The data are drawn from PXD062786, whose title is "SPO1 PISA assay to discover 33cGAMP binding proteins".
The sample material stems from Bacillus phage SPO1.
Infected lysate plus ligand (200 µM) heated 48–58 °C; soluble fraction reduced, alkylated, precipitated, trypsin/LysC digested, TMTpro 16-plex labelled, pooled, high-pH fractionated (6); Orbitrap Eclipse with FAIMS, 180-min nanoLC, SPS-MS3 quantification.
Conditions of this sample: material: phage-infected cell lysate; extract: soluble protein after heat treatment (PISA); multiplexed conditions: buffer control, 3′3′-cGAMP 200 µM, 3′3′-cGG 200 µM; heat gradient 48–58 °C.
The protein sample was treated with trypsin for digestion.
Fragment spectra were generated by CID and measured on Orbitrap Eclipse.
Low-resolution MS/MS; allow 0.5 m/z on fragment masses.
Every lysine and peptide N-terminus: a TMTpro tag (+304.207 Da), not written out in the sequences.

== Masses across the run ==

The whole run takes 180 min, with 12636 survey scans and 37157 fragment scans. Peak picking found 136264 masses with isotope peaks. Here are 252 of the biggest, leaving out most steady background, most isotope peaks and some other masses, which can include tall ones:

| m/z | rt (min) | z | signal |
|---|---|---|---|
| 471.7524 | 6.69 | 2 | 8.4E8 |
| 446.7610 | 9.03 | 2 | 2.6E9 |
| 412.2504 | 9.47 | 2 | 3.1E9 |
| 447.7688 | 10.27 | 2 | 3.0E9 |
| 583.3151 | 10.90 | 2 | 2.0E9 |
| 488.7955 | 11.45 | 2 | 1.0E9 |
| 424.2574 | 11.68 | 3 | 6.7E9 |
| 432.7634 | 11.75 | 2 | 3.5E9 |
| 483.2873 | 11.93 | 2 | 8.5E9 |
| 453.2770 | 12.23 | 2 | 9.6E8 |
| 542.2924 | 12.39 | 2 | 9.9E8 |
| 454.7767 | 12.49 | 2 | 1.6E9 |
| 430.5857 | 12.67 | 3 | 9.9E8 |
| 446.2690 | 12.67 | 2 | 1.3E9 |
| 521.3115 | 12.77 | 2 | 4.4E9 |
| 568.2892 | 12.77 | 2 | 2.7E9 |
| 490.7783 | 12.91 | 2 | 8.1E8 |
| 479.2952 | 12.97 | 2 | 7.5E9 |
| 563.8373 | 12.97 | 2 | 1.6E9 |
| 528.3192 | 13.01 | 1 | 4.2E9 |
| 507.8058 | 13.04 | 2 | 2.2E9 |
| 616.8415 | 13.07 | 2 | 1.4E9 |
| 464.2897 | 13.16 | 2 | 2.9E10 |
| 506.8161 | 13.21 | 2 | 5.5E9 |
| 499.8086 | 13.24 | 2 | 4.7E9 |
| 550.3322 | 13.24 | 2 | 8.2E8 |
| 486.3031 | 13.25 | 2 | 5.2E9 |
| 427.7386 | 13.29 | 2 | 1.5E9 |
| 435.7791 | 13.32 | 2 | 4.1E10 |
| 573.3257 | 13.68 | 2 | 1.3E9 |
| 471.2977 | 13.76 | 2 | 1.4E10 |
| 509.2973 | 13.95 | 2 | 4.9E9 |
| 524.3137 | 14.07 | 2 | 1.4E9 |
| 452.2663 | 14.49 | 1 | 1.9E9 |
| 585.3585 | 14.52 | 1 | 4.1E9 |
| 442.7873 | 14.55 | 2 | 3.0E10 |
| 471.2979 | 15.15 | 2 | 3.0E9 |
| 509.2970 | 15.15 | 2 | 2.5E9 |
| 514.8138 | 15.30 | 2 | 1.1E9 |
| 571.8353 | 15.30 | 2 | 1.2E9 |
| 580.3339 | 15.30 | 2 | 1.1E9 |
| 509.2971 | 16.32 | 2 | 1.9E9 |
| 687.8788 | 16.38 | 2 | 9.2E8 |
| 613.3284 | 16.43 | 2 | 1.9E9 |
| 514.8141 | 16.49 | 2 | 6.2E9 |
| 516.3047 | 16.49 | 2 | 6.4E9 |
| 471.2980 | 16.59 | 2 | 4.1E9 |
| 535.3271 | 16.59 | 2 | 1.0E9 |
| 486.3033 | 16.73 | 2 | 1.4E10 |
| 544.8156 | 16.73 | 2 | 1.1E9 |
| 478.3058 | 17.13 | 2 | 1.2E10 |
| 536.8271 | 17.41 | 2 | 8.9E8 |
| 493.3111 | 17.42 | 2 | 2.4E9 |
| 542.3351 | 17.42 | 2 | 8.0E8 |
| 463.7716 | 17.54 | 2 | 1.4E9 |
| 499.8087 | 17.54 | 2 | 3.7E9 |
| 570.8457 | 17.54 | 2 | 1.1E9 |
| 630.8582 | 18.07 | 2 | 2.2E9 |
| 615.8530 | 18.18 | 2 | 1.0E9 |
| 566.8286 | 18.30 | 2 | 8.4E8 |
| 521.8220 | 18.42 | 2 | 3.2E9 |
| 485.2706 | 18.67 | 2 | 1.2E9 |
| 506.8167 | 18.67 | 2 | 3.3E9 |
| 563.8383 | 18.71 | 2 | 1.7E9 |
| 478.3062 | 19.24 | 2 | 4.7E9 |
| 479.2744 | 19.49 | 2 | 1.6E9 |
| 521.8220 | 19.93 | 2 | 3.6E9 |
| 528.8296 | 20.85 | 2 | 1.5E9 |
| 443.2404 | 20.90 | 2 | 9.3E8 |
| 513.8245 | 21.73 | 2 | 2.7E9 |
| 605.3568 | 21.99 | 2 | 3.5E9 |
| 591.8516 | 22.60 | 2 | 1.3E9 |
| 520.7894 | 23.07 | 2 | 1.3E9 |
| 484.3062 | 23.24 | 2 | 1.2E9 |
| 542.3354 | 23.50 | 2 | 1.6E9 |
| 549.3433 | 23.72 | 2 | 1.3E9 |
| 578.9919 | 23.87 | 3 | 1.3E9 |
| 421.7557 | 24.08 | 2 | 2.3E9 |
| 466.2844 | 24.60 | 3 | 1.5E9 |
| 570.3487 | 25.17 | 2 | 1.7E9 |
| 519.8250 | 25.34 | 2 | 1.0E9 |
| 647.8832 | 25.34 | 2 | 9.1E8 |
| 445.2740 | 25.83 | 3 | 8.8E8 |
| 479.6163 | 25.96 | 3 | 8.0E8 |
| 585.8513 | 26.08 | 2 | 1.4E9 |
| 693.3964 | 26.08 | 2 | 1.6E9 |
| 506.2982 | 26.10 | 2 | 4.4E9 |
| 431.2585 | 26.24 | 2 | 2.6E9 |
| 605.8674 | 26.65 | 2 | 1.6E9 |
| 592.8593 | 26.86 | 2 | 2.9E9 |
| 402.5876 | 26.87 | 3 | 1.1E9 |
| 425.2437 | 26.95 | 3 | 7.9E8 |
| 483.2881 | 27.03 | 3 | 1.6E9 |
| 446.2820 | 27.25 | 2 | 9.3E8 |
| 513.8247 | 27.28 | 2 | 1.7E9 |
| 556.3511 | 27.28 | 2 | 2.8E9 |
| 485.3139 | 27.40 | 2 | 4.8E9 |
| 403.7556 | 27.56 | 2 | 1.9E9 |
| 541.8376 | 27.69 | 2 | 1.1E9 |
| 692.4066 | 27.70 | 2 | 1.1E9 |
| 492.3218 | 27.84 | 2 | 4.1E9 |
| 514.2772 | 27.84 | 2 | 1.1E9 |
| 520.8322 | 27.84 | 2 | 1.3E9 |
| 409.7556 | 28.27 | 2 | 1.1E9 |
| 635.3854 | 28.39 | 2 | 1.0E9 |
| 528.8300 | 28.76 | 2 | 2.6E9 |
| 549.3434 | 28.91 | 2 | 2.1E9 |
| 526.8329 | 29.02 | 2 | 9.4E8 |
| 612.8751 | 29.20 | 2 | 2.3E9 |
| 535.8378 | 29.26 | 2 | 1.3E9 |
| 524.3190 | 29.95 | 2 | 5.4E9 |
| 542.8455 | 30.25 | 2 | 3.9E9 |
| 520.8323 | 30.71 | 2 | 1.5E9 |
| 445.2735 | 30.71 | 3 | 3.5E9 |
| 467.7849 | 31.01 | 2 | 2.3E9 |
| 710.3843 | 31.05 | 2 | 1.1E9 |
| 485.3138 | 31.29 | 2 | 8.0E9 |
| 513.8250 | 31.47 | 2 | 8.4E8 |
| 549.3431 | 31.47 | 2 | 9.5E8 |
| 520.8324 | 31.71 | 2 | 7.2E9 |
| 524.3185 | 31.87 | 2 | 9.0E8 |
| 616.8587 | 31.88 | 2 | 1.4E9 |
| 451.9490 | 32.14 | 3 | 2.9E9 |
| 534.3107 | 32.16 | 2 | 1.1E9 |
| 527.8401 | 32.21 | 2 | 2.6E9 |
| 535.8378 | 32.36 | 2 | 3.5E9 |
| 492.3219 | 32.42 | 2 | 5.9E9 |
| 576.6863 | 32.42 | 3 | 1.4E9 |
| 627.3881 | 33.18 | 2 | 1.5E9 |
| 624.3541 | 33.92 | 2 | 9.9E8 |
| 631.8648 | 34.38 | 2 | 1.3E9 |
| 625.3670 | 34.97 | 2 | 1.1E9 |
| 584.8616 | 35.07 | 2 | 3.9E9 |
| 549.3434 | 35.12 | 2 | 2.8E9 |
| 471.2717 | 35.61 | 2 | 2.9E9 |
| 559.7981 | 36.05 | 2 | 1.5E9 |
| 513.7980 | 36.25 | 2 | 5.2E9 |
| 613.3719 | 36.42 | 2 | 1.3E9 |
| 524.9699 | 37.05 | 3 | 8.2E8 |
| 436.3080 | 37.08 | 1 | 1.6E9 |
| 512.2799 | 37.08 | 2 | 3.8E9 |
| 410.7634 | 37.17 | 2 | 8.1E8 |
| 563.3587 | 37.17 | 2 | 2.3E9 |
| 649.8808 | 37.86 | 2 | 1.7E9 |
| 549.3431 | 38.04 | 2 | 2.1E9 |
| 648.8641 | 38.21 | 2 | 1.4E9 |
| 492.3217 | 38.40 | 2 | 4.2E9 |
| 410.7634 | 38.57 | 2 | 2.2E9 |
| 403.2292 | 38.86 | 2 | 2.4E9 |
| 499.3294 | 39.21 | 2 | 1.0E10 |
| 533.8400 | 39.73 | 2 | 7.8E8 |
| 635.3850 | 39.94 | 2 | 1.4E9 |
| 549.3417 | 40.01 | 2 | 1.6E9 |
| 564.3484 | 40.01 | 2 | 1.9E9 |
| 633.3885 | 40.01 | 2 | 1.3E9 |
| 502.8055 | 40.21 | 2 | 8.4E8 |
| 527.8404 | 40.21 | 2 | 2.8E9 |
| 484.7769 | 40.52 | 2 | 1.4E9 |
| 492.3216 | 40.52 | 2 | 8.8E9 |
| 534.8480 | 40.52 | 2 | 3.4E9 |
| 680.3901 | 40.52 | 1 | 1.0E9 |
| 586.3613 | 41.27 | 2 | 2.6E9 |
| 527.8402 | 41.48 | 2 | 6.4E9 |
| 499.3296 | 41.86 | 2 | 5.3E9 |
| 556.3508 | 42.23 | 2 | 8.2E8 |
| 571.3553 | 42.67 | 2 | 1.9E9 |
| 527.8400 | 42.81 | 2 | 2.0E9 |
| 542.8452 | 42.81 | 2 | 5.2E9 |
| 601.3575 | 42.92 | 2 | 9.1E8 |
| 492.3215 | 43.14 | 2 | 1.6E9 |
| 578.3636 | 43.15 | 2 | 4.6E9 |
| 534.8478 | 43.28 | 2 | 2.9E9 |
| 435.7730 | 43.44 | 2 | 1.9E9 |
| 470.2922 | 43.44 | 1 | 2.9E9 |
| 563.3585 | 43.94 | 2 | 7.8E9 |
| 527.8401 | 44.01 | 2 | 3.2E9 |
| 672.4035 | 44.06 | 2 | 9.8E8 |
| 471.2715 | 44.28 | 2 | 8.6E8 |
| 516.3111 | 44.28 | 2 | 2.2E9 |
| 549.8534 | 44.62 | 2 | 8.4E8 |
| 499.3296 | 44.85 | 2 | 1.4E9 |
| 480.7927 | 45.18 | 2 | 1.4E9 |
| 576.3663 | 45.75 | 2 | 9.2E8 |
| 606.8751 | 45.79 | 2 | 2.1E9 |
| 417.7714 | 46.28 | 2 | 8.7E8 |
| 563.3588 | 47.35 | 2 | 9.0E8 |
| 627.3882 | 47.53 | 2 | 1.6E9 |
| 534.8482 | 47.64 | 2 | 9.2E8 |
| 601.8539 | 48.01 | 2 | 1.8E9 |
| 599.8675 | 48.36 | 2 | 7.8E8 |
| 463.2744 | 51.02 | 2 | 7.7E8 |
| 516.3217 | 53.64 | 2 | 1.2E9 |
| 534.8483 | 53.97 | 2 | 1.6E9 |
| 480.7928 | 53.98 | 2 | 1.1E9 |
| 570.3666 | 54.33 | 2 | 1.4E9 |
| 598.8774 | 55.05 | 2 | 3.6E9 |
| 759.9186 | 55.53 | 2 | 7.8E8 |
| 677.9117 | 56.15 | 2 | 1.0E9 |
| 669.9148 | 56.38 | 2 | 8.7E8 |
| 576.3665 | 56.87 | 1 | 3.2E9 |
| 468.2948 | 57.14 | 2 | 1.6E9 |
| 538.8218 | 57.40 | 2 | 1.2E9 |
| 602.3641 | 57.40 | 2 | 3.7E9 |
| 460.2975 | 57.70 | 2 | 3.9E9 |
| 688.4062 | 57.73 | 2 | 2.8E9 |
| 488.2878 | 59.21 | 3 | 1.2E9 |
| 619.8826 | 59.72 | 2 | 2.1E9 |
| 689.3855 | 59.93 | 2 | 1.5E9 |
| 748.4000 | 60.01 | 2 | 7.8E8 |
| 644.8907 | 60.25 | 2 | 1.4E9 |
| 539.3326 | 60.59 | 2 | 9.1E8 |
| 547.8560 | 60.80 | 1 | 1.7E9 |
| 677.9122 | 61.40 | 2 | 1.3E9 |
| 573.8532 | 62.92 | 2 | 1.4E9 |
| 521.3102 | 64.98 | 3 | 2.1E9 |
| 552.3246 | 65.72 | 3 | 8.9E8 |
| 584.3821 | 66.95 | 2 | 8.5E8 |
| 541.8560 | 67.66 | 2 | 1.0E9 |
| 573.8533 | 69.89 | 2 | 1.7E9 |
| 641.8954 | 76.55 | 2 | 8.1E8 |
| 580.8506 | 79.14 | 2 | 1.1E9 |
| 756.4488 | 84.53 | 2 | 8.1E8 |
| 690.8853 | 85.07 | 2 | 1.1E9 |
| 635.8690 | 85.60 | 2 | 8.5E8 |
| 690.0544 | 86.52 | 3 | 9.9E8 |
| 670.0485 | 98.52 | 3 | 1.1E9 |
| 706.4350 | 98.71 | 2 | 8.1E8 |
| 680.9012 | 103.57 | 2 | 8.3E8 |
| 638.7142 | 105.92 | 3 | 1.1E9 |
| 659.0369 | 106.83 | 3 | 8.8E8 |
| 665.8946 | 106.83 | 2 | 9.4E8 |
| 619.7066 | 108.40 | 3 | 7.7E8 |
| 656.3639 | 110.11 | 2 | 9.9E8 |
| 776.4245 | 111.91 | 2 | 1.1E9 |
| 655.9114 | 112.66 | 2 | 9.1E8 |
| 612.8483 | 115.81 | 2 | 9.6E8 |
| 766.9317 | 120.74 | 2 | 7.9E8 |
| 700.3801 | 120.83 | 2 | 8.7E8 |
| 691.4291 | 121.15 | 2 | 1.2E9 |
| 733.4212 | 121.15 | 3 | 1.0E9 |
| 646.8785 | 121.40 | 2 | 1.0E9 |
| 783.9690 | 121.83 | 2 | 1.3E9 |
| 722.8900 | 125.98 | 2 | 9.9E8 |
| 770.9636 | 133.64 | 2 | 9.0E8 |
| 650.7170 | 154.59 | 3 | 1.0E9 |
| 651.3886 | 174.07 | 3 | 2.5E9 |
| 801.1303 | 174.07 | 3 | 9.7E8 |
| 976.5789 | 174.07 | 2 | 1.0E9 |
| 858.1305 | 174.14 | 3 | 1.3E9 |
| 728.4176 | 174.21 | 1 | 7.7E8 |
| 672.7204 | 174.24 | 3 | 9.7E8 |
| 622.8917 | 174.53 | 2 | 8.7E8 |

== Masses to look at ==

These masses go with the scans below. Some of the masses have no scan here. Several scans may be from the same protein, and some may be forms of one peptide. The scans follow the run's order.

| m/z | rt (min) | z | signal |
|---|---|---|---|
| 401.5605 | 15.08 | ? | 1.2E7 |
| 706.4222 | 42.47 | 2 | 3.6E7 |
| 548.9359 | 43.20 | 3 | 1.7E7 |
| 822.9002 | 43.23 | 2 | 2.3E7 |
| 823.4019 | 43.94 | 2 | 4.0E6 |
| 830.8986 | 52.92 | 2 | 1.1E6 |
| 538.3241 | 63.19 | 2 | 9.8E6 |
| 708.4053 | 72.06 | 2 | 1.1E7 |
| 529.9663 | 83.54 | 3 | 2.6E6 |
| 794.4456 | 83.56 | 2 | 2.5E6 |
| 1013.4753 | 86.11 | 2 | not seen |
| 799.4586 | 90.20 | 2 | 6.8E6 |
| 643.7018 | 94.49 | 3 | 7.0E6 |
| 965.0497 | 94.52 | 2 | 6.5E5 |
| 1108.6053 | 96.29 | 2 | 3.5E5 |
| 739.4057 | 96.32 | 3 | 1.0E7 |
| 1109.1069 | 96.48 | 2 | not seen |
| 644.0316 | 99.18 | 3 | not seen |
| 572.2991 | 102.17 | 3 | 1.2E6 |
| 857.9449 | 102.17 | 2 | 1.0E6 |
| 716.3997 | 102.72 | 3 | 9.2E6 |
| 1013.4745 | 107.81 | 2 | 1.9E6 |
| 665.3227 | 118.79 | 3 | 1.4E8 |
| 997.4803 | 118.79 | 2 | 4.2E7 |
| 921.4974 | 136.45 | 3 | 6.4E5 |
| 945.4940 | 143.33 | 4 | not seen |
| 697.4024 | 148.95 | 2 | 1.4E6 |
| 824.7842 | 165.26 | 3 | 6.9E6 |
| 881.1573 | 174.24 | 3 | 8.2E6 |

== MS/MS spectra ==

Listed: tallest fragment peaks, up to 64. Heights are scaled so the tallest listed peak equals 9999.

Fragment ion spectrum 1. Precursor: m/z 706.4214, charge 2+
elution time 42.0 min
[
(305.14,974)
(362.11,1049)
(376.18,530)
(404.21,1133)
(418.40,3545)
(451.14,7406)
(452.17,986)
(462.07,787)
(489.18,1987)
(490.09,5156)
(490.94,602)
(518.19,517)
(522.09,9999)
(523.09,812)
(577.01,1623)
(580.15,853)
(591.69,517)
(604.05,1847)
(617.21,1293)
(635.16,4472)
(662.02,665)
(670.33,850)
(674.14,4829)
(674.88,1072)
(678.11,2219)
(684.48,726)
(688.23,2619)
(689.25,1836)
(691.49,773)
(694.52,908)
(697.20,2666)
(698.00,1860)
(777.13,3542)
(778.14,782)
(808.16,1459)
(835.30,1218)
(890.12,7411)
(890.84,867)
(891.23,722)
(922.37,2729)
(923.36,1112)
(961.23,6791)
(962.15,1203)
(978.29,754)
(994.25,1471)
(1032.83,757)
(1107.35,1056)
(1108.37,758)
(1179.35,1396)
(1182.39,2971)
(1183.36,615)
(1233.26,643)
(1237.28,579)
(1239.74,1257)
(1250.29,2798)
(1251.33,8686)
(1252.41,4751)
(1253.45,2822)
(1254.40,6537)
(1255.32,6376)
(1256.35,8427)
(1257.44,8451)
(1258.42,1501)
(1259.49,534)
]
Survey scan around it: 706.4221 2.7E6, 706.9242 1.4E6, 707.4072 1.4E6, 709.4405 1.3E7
Ion assignments: y1 at 451.14, y2 at 522.09, y3 at 635.16, y5 at 835.30, y5++ at 418.40, y6 at 922.37, b1 at 362.11, b2 at 490.09, b3 at 577.01, b5 at 777.13, b6 at 890.12, b7 at 961.23, y3-H2O at 617.21, a2 at 462.07, a4 at 678.11, y4-H2O or b4-H2O at 688.23, precursor-H2O++ at 697.20, y1 M+1 at 452.17, b2 M+1 at 490.94, y2 M+1 at 523.09, b5 M+1 at 778.14, y6 M+1 at 923.36, b7 M+1 at 962.15
Peptide: GQSEAIAK (very likely)

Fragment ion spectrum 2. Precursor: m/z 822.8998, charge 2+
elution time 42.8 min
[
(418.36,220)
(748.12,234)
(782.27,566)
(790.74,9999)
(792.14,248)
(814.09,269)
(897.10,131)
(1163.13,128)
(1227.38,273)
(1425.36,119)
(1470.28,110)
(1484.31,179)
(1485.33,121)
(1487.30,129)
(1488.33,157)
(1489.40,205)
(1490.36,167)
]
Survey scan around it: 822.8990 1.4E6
Ion assignments: y10 at 1227.38, b1 at 418.36, b4 at 748.12
Peptide: INSENM(+15.99)GQFER (very likely)

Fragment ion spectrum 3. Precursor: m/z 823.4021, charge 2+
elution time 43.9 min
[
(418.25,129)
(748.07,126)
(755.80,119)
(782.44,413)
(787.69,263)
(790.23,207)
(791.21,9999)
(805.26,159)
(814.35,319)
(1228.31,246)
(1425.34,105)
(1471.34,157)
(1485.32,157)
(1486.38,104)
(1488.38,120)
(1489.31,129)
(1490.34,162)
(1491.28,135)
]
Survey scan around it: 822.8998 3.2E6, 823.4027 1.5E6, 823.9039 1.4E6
Ion assignments: b1 at 418.25
Peptide: INSENM(+15.99)GQFER with an M+1 precursor (toss-up)

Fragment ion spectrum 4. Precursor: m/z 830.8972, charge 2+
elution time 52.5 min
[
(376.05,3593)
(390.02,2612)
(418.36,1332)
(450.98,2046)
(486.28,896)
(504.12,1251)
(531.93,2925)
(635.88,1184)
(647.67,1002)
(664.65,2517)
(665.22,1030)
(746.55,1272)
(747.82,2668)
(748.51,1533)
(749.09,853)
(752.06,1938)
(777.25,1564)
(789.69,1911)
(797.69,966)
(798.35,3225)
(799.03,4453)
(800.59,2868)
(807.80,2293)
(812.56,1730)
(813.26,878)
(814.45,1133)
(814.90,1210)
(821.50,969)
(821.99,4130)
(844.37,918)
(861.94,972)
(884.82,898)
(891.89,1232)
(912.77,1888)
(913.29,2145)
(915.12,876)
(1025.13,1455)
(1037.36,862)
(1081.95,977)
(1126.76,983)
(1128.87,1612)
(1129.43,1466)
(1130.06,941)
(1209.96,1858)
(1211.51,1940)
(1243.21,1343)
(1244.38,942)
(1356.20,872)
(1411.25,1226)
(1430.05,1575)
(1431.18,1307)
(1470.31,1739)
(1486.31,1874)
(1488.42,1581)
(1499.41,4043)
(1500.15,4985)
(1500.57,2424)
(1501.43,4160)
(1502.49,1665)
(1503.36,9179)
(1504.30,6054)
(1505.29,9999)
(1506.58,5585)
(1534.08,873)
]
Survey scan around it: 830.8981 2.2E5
Ion assignments: y3 at 450.98, y5 at 635.88, y6 at 799.03, y7 at 913.29, y9 at 1129.43, y10 at 1243.21, b2 at 531.93, b6 at 1025.13, b10 at 1486.31, a1 at 390.02, a2 at 504.12, precursor-H2O++ at 821.99, y10 M+1 at 1244.38
Peptide: INSENM(+31.99)GQFER (very likely)

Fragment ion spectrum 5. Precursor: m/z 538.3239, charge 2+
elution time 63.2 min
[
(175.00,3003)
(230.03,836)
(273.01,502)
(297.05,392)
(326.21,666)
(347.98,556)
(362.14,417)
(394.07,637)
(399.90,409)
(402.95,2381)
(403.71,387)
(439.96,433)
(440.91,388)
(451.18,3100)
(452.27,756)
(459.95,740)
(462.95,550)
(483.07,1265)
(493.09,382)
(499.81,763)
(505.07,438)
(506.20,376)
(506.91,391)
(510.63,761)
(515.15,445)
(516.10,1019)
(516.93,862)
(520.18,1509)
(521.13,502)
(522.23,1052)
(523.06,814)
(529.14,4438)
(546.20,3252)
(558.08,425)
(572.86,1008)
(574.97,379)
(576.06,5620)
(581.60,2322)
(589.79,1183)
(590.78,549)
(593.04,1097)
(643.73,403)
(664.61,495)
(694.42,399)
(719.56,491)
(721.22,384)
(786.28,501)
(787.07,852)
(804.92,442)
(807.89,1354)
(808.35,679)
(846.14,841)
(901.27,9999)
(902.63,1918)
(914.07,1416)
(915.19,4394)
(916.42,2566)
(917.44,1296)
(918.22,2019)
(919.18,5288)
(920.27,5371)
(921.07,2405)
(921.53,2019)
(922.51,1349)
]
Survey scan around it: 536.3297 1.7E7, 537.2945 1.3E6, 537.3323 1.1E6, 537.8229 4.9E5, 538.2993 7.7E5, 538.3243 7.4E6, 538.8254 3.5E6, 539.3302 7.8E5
Ion assignments: y1 at 175.00, y3 at 402.95, b1 at 362.14, b2 at 462.95, b3 at 576.06, b5 at 786.28, b6 at 901.27, y2-NH3 at 273.01, y4-NH3 at 483.07, b3-H2O at 558.08, precursor-H2O++ at 529.14
Peptide: GTLPLDR (toss-up); or GTLPIDR (long shot)

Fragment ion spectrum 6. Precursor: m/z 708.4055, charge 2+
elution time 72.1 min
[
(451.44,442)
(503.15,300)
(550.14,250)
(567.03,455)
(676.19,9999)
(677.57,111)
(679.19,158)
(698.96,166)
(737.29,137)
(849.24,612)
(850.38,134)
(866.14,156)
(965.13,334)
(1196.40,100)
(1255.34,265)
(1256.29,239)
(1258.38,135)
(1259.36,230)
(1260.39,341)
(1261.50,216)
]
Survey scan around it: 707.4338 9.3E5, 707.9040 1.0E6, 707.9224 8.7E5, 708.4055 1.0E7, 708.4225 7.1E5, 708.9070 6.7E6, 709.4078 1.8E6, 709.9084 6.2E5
Ion assignments: y2 at 550.14, y3 at 679.19, y5 at 849.24, b2 at 567.03, b4 at 737.29, b5 at 866.14, b6 at 965.13, y5 M+1 at 850.38
Peptide: M(+15.99)DGIEVK (likely)

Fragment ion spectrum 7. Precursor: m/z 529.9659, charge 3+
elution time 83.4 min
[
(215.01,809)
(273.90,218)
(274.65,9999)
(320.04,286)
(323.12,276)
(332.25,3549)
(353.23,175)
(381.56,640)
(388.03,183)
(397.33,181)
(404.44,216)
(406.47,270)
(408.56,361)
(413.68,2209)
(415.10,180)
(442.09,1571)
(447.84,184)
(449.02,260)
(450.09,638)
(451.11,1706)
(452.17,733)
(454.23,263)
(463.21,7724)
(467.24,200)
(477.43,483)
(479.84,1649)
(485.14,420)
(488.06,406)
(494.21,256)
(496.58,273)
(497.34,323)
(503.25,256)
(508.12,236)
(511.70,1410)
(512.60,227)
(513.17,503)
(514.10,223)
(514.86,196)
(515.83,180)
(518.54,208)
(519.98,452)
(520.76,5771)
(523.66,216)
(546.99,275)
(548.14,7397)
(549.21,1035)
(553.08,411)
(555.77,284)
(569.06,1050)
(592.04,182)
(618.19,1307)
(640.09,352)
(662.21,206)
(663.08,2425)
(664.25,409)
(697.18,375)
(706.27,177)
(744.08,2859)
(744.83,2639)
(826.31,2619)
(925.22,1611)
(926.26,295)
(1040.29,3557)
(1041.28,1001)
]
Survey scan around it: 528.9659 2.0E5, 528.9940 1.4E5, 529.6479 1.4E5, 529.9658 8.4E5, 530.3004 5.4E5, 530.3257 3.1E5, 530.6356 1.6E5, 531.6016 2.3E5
Ion assignments: y1 at 451.11, y2 at 548.14, y2++ at 274.65, y3 at 663.08, y3++ at 332.25, y4++ at 381.56, b2 at 553.08, b3 at 640.09, b4 at 697.18, b5 at 826.31, b5++ at 413.68, b6 at 925.22, b6++ at 463.21, b7 at 1040.29, b7++ at 520.76, b8++ at 569.06, b7-H2O++ at 511.70, y2 M+1 at 549.21, y3 M+1 at 664.25, b6 M+1 at 926.26, b7 M+1 at 1041.28
Peptide: TFSGEVDPK (near certain)

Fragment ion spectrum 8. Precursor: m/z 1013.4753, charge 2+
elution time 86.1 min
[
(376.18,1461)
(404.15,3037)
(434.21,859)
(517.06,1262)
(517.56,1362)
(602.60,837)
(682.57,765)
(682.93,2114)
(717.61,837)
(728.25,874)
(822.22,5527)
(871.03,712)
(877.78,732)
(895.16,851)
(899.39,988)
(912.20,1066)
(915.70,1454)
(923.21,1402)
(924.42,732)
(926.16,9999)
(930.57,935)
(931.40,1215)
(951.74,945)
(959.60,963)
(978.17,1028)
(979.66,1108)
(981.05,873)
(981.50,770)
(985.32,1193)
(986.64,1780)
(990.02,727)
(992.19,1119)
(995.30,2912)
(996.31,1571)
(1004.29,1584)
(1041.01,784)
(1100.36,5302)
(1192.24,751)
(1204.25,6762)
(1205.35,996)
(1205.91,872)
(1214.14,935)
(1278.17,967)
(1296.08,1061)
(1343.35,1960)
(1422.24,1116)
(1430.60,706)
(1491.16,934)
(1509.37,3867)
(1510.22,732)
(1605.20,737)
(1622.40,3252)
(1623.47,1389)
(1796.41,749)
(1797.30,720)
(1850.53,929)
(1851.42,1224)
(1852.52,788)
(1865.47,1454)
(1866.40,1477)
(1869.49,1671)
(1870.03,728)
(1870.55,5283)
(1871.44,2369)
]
Ion assignments: y6 at 682.93, y8 at 926.16, y9 at 1041.01, y10 at 1204.25, y10++ at 602.60, y11 at 1422.24, y12 at 1509.37, y13 at 1622.40, b1 at 404.15, b2 at 517.06, b4 at 822.22, b5 at 985.32, b6 at 1100.36, b7 at 1214.14, b8 at 1343.35, b9 at 1430.60, b13 at 1851.42, a1 or y3 at 376.18, precursor-H2O++ at 1004.29, y10 M+1 at 1205.35, y12 M+1 at 1510.22, y13 M+1 at 1623.47, b13 M+1 at 1852.52
Peptide: VISW(+31.99)YDNESGYSNR (very likely)

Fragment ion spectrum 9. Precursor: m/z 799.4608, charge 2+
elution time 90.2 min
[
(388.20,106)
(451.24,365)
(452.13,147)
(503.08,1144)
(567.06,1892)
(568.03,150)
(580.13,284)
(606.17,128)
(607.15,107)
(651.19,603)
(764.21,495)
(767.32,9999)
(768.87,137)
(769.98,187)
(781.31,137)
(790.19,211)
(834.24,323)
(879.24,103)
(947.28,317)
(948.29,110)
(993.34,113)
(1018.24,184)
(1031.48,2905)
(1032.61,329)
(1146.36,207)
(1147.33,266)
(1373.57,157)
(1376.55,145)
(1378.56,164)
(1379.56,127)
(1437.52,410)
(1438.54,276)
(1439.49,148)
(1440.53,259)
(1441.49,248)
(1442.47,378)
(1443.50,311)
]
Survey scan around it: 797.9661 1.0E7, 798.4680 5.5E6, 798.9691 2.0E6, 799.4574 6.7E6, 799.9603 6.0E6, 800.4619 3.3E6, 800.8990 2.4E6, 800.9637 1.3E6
Ion assignments: y1 at 451.24, y2 at 580.13, y3 at 651.19, y4 at 764.21, y7 at 1031.48, y8 at 1146.36, b2 at 567.06, b5 at 834.24, b6 at 947.28, b8 at 1147.33, precursor-H2O++ at 790.19, b2 M+1 at 568.03, b6 M+1 at 948.29, y7 M+1 at 1032.61
Peptide: M(+15.99)DPAVLAEK (near certain)

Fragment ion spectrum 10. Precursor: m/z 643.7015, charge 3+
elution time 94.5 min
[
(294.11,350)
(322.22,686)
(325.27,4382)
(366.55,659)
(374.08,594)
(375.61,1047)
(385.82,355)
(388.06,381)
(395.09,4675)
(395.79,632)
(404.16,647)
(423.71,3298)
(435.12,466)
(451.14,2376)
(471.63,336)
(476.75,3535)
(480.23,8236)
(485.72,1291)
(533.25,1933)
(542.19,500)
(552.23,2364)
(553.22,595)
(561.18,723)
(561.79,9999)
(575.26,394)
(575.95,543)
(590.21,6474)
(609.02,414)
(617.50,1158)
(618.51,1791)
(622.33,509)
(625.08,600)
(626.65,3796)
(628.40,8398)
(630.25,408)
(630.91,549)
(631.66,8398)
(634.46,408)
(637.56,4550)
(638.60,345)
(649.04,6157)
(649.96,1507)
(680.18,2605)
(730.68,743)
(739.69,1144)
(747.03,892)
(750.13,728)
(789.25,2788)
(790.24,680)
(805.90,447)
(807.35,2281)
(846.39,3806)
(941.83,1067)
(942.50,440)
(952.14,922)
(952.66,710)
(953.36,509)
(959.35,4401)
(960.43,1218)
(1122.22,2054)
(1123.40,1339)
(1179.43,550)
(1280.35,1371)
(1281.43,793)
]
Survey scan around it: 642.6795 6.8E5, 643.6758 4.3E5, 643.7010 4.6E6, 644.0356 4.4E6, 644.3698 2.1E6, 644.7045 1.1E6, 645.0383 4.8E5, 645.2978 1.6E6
Ion assignments: y1 at 451.14, y2 at 552.23, y3 at 649.04, y3++ at 325.27, y4 at 750.13, y4++ at 375.61, y5 at 807.35, y5++ at 404.16, y6++ at 485.72, y7++ at 542.19, b5 at 747.03, b6 at 846.39, b6++ at 423.71, b7 at 959.35, b7++ at 480.23, b8 at 1122.22, b8++ at 561.79, b9 at 1179.43, b9++ at 590.21, b10 at 1280.35, b12++ at 739.69, y5-H2O at 789.25, y7-H2O++ at 533.25, b10-H2O++ at 631.66, b11-H2O++ at 680.18, b12-H2O++ at 730.68, precursor-H2O+++ at 637.56, y2 M+1 at 553.22, y3 M+1 at 649.96, b7 M+1 at 960.43, b8 M+1 at 1123.40, b10 M+1 at 1281.43
Peptide: AAENGVLYGTPTK (near certain)

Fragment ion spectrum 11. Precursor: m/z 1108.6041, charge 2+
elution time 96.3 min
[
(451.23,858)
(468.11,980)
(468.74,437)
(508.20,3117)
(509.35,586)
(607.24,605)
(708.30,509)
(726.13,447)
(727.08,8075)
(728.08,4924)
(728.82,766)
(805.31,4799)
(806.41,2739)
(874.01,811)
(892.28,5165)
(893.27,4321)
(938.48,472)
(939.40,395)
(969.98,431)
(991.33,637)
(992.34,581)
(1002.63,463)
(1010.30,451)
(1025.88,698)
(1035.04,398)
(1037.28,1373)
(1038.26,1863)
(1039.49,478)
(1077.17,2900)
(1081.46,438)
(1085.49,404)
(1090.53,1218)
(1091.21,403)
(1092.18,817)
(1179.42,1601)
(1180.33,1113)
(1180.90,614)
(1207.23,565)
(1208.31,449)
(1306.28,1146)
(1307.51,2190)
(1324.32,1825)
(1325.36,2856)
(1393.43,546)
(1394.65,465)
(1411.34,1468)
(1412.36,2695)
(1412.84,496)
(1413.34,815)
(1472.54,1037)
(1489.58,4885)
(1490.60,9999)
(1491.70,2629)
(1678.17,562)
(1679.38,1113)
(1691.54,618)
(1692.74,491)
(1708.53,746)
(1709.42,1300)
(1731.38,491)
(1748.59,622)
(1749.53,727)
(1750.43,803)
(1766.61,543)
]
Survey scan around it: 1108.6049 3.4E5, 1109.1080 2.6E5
Ion assignments: y1 at 451.23, y2 at 508.20, y3 at 607.24, y4 at 708.30, y5 at 805.31, y6 at 892.28, y7 at 991.33, y9 at 1179.42, y12 at 1489.58, b1 at 468.11, b4 at 727.08, b7 at 1037.28, b10 at 1324.32, b11 at 1411.34, b14 at 1708.53, y12-NH3 at 1472.54, b9-H2O at 1207.23, b10-H2O at 1306.28, b10-NH3 at 1307.51, b11-H2O at 1393.43, b12-H2O at 1490.60, y2 M+1 at 509.35, b4 M+1 at 728.08, y5 M+1 at 806.41, y9 M+1 at 1180.33, b12-H2O M+1 at 1491.70
Peptide: YGSDPNVSTVSPTVGK (near certain)

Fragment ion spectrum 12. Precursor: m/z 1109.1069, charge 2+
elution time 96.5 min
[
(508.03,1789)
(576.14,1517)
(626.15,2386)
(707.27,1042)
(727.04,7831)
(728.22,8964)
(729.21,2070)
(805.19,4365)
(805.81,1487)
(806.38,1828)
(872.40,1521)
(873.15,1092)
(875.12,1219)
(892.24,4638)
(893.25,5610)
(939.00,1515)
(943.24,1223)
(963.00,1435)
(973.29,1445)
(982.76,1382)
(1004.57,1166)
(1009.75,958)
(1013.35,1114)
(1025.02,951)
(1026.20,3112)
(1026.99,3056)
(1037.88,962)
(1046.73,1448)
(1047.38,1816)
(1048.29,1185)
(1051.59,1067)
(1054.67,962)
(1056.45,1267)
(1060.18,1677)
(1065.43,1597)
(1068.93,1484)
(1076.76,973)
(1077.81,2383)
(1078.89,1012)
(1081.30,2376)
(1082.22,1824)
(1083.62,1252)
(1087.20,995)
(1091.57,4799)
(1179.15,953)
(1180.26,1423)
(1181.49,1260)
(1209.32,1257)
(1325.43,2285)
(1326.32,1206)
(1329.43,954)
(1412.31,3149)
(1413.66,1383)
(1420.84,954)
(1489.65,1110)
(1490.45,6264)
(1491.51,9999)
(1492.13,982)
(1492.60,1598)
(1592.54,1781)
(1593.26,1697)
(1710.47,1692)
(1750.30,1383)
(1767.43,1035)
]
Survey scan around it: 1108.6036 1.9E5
Ion assignments: none made
Peptide: unknown

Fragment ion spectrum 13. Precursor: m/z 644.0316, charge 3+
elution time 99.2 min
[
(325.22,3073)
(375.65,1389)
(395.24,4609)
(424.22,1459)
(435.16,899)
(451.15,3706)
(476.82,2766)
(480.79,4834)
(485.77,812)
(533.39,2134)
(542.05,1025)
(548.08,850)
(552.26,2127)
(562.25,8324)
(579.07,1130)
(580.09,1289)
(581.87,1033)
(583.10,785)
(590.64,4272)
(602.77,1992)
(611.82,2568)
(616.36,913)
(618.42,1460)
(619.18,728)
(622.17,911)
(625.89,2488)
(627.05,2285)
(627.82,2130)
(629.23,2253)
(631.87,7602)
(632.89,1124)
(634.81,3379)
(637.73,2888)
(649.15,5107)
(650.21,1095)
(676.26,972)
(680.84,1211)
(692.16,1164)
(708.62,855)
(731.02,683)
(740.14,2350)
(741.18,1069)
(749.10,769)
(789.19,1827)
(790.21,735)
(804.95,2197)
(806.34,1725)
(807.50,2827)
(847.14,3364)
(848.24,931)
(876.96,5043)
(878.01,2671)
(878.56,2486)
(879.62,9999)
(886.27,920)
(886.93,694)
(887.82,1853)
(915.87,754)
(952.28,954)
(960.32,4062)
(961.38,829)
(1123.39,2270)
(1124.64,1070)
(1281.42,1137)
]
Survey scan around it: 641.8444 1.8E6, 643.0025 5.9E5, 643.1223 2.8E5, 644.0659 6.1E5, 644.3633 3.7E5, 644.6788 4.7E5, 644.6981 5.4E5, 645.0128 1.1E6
Relative to scan 10, the neutral mass is about 0.99 Da heavier. Recurring here: that scan's y1, y2, y3, y3++, y4++, y5, y6++ and y7++.
Ion assignments: y1 at 451.15, y2 at 552.26, y3 at 649.15, y3++ at 325.22, y4++ at 375.65, y5 at 807.50, y6++ at 485.77, y7++ at 542.05, b6 at 847.14, b6++ at 424.22, b7 at 960.32, b7++ at 480.79, b8 at 1123.39, b8++ at 562.25, b9++ at 590.64, b10 at 1281.42, b12++ at 740.14, b9-H2O++ at 581.87, b11-H2O++ at 680.84, a3 at 548.08, y3 M+1 at 650.21, b6 M+1 at 848.24, b7 M+1 at 961.38
Peptide: AAEN(+0.98)GVLYGTPTK (very likely)

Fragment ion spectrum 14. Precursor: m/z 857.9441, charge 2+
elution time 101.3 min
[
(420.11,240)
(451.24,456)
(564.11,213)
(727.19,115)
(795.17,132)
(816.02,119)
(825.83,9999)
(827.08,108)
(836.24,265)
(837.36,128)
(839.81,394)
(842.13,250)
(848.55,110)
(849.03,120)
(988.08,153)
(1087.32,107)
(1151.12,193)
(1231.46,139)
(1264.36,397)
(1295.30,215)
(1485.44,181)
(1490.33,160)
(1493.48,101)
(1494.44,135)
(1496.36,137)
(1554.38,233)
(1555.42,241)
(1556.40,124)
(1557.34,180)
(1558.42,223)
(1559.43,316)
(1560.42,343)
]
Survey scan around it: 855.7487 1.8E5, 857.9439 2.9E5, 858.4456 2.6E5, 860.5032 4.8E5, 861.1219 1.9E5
Ion assignments: y1 at 451.24, y2 at 564.11, y3 at 727.19, y7 at 1295.30, b1 at 420.11, b7 at 1264.36, b4-NH3 at 842.13
Peptide: DM(+15.99)YEEYLK (very likely)
From: Gp34.35 (34.35, B6V2V0)

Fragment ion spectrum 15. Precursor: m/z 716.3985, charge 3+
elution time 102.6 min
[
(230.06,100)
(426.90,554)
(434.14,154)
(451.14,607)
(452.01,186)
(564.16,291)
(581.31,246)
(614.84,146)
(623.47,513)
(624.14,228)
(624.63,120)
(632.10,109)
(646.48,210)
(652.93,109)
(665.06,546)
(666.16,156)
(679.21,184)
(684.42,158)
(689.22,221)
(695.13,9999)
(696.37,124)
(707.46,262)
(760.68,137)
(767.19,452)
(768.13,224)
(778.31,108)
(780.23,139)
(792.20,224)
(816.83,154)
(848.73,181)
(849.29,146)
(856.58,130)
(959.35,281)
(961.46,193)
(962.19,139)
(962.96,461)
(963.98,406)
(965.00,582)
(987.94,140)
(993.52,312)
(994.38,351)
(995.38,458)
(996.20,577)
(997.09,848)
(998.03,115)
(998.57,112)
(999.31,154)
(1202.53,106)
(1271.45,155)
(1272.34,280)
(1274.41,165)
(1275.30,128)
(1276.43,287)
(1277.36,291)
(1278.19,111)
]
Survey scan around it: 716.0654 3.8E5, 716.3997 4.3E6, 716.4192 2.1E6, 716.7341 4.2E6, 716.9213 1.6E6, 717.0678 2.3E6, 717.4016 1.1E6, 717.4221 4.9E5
Ion assignments: y1 at 451.14, b2++ at 426.90, b5++ at 646.48, y1 M+1 at 452.01
Peptide: KDM(+15.99)YEEYLK (long shot)
From: Gp34.35 (34.35, B6V2V0), if the peptide is right

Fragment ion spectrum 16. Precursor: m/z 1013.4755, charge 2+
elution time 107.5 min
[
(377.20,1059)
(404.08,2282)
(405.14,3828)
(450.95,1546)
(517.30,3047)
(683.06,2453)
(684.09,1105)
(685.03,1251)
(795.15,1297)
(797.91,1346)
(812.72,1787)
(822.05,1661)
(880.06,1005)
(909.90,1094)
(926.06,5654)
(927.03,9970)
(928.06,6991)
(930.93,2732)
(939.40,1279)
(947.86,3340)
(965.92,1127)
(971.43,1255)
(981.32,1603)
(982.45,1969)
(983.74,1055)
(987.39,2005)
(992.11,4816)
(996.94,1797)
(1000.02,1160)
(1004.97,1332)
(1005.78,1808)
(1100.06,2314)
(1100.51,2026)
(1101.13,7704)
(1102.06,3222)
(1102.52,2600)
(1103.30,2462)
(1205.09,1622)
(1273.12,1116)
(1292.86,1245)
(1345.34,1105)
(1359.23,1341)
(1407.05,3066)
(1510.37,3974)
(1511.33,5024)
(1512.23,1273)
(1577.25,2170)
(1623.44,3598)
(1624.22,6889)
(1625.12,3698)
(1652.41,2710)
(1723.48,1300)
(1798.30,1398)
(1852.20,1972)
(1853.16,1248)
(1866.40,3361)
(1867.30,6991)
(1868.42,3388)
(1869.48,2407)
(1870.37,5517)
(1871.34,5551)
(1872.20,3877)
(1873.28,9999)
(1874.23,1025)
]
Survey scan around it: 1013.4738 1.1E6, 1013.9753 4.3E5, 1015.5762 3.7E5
Ion assignments: y6 at 683.06, y8 at 926.06, b1 at 404.08, b2 at 517.30, b6 at 1100.51, y6 M+1 at 684.09
Peptide: VISW(+31.99)YDNESGYSNR (toss-up)

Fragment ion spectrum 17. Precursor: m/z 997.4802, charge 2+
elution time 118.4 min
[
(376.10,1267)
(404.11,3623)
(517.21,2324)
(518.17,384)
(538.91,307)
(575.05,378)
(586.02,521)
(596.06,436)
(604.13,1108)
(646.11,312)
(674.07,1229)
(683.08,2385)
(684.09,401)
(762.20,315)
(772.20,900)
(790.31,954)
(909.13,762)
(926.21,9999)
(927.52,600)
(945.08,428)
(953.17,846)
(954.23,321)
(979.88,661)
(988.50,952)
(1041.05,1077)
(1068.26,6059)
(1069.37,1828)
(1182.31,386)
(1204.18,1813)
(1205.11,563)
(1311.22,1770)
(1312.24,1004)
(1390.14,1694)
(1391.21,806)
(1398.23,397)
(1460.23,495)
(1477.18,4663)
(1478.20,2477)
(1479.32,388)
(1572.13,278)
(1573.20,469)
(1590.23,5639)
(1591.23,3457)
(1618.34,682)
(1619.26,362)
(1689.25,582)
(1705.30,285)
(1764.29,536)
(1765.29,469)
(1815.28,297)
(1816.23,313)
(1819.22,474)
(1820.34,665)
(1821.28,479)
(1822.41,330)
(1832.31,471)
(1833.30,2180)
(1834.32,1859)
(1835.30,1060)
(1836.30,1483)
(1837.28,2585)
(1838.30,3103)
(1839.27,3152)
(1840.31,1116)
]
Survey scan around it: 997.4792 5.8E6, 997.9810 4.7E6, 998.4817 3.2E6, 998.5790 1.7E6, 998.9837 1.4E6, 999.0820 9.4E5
Compared with scan 8, this peptide measures about 31.99 Da lighter. Shared peaks include scan 8's b1, b2, y6, y8, y9 and y10. Moved by the same mass: that scan's b4 to 790.31, b5 to 953.17, b6 to 1068.26, b7 to 1182.31, b8 to 1311.22.
Ion assignments: y4 at 538.91, y5 at 596.06, y6 at 683.08, y8 at 926.21, y9 at 1041.05, y10 at 1204.18, y11 at 1390.14, y12 at 1477.18, y13 at 1590.23, b1 at 404.11, b2 at 517.21, b3 at 604.13, b4 at 790.31, b5 at 953.17, b6 at 1068.26, b7 at 1182.31, b8 at 1311.22, b9 at 1398.23, b11 at 1618.34, y8-NH3 at 909.13, y12-NH3 at 1460.23, b3-H2O at 586.02, b4-H2O at 772.20, a4 at 762.20, y3 or a1 at 376.10, precursor-H2O++ at 988.50, b2 M+1 at 518.17, y6 M+1 at 684.09, b5 M+1 at 954.23, b6 M+1 at 1069.37, y10 M+1 at 1205.11, b8 M+1 at 1312.24, y11 M+1 at 1391.21, y12 M+1 at 1478.20, y13 M+1 at 1591.23, b11 M+1 at 1619.26
Peptide: VISWYDNESGYSNR (near certain)

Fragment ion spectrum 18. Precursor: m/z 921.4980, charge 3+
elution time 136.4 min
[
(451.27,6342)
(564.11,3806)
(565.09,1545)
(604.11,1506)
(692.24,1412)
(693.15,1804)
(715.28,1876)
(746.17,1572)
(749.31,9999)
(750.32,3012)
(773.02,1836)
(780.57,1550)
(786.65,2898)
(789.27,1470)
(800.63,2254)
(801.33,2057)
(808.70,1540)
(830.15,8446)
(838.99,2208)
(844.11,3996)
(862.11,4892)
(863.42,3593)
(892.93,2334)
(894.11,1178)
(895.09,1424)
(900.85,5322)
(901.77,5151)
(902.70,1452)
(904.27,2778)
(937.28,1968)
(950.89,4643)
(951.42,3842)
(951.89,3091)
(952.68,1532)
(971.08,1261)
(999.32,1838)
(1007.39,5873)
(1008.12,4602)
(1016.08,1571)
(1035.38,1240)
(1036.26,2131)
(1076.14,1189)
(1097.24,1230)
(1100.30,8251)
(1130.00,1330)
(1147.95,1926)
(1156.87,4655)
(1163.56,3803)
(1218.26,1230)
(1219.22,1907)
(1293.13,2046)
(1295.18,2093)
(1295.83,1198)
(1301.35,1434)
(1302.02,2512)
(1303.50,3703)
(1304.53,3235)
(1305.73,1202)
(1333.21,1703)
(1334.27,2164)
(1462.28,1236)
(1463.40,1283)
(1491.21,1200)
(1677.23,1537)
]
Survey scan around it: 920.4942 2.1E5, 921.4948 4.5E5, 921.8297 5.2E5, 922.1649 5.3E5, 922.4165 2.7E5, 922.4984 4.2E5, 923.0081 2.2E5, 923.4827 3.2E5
Ion assignments: y1 at 451.27, y2 at 564.11, y3 at 692.24, y4 at 749.31, y8 at 1163.56, y10++ at 715.28, y11++ at 773.02, y12++ at 830.15, y18++ at 1130.00, b3 at 604.11, b5 at 789.27, b12++ at 800.63, b13++ at 844.11, b15++ at 950.89, b16++ at 1007.39, b17++ at 1036.26, b18++ at 1100.30, b19++ at 1156.87, y2 M+1 at 565.09, y4 M+1 at 750.32
Peptide: VTVGQNLSDDEHSDVLGQLK (near certain)

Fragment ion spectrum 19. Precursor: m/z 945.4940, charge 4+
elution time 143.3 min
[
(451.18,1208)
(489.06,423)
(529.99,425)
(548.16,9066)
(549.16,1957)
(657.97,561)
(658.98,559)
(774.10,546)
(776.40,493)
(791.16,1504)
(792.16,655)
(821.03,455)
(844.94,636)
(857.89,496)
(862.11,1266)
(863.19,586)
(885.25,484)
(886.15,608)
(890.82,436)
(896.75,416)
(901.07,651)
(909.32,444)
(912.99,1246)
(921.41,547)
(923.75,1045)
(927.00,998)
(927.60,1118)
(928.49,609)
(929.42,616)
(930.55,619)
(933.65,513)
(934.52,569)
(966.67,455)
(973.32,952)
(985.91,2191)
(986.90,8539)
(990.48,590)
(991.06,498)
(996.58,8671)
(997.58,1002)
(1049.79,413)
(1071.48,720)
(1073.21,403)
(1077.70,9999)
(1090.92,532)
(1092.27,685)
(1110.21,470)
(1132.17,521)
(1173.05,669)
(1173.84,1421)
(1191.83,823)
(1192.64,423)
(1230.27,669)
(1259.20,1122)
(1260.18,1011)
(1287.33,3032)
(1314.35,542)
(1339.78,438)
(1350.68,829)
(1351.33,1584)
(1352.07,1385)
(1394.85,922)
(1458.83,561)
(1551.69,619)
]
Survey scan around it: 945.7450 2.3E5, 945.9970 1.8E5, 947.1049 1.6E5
Ion assignments: y1 at 451.18, y2 at 548.16, y5 at 862.11, y6 at 990.48, y7 at 1077.70, b14++ at 986.90, b17++ at 1173.05, b19++ at 1287.33, b20++ at 1351.33, b21++ at 1394.85, b22++ at 1458.83, b24++ at 1551.69, y6-NH3 at 973.32, y4 or b11++ at 791.16, y2 M+1 at 549.16, y5 M+1 at 863.19
Peptide: LQEQSLQSEPHQYVPLYDIQSQADQPK with an M+1 precursor (very likely)

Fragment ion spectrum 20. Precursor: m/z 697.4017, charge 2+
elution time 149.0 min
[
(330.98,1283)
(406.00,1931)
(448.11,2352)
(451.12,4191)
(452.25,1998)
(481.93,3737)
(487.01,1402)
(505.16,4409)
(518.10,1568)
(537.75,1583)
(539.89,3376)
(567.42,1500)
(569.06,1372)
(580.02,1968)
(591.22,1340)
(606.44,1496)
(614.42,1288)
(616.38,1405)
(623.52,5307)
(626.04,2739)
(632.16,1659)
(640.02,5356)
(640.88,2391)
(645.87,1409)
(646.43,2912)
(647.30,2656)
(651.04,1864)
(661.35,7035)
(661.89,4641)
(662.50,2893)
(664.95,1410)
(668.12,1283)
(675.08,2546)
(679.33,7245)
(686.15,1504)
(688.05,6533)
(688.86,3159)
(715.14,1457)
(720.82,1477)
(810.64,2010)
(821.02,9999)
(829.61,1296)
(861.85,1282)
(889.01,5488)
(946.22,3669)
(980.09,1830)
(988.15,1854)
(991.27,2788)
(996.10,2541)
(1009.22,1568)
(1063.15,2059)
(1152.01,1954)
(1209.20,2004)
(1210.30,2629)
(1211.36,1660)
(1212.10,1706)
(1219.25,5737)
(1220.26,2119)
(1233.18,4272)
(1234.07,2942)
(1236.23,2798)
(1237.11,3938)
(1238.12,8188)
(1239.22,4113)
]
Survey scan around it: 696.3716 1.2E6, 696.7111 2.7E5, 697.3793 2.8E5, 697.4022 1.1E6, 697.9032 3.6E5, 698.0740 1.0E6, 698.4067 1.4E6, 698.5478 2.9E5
Ion assignments: y5 at 679.33, y7 at 889.01, y8 at 988.15, b1 at 406.00, b2 at 505.16, b4 at 715.14, b6 at 991.27, b8 at 1219.25, b2-H2O at 487.01, precursor-H2O++ at 688.05, b8 M+1 at 1220.26
Peptide: TVPLFELDR (very likely)

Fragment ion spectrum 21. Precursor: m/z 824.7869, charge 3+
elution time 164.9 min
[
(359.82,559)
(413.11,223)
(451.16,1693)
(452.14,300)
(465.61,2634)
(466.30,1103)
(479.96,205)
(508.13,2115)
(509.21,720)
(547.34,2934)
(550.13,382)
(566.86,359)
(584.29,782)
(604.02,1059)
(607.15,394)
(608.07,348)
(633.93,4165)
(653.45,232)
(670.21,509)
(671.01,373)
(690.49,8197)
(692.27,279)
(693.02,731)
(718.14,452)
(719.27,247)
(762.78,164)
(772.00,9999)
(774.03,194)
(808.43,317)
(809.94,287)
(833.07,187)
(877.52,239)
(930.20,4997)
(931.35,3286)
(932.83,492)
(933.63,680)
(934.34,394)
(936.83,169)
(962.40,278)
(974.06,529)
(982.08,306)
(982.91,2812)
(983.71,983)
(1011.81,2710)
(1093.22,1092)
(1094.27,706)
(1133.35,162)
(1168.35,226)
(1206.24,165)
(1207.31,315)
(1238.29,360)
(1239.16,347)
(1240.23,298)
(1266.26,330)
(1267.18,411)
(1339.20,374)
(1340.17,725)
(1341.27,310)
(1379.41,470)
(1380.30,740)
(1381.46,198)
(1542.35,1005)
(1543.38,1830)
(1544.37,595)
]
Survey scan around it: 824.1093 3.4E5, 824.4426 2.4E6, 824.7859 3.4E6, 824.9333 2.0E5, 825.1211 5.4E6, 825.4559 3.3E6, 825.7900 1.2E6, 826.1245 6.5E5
Ion assignments: y1 at 451.16, y2 at 550.13, y4 at 718.14, y6 at 930.20, y6++ at 465.61, y7 at 1093.22, y7++ at 547.34, b8++ at 584.29, b9 at 1266.26, b9++ at 633.93, b10 at 1379.41, b10++ at 690.49, b11 at 1542.35, b11++ at 772.00, b16++ at 1011.81, y8++ or y3-NH3 at 604.02, y1 M+1 at 452.14, y4 M+1 at 719.27, y6 M+1 at 931.35, y7 M+1 at 1094.27
Peptide: SGLTPEDYVIYPDPAVK (near certain)

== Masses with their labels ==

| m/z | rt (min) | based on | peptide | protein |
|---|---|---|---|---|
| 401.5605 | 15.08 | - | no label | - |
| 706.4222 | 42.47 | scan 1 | GQSEAIAK | - |
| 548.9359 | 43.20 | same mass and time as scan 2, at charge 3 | INSENM(+15.99)GQFER | - |
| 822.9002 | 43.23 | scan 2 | INSENM(+15.99)GQFER | - |
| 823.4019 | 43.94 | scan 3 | INSENM(+15.99)GQFER with an M+1 precursor (only a guess) | - |
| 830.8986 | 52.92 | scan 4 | INSENM(+31.99)GQFER | - |
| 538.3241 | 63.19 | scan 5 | GTLPLDR (I or L uncertain) | - |
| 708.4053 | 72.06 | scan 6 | M(+15.99)DGIEVK (uncertain) | - |
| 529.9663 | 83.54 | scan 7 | TFSGEVDPK | - |
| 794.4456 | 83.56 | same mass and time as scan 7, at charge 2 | TFSGEVDPK | - |
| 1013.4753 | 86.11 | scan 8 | VISW(+31.99)YDNESGYSNR | - |
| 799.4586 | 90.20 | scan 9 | M(+15.99)DPAVLAEK | - |
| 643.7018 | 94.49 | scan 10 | AAENGVLYGTPTK | - |
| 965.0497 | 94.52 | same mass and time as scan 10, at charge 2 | AAENGVLYGTPTK | - |
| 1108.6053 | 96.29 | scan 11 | YGSDPNVSTVSPTVGK | - |
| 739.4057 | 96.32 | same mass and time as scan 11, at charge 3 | YGSDPNVSTVSPTVGK | - |
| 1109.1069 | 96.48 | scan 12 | no label | - |
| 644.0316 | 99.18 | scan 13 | AAEN(+0.98)GVLYGTPTK | - |
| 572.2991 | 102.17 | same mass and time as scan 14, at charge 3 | DM(+15.99)YEEYLK | Gp34.35 (B6V2V0) |
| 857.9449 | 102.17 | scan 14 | DM(+15.99)YEEYLK | Gp34.35 (B6V2V0) |
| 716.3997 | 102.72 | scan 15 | KDM(+15.99)YEEYLK (only a guess) | Gp34.35 (B6V2V0), if the peptide is right |
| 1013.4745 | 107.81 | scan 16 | VISW(+31.99)YDNESGYSNR (only a guess) | - |
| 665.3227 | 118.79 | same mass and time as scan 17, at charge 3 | VISWYDNESGYSNR | - |
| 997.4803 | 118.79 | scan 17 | VISWYDNESGYSNR | - |
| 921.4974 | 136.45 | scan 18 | VTVGQNLSDDEHSDVLGQLK | - |
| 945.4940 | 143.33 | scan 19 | LQEQSLQSEPHQYVPLYDIQSQADQPK with an M+1 precursor | - |
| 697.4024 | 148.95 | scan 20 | TVPLFELDR | - |
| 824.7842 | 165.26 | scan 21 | SGLTPEDYVIYPDPAVK | - |
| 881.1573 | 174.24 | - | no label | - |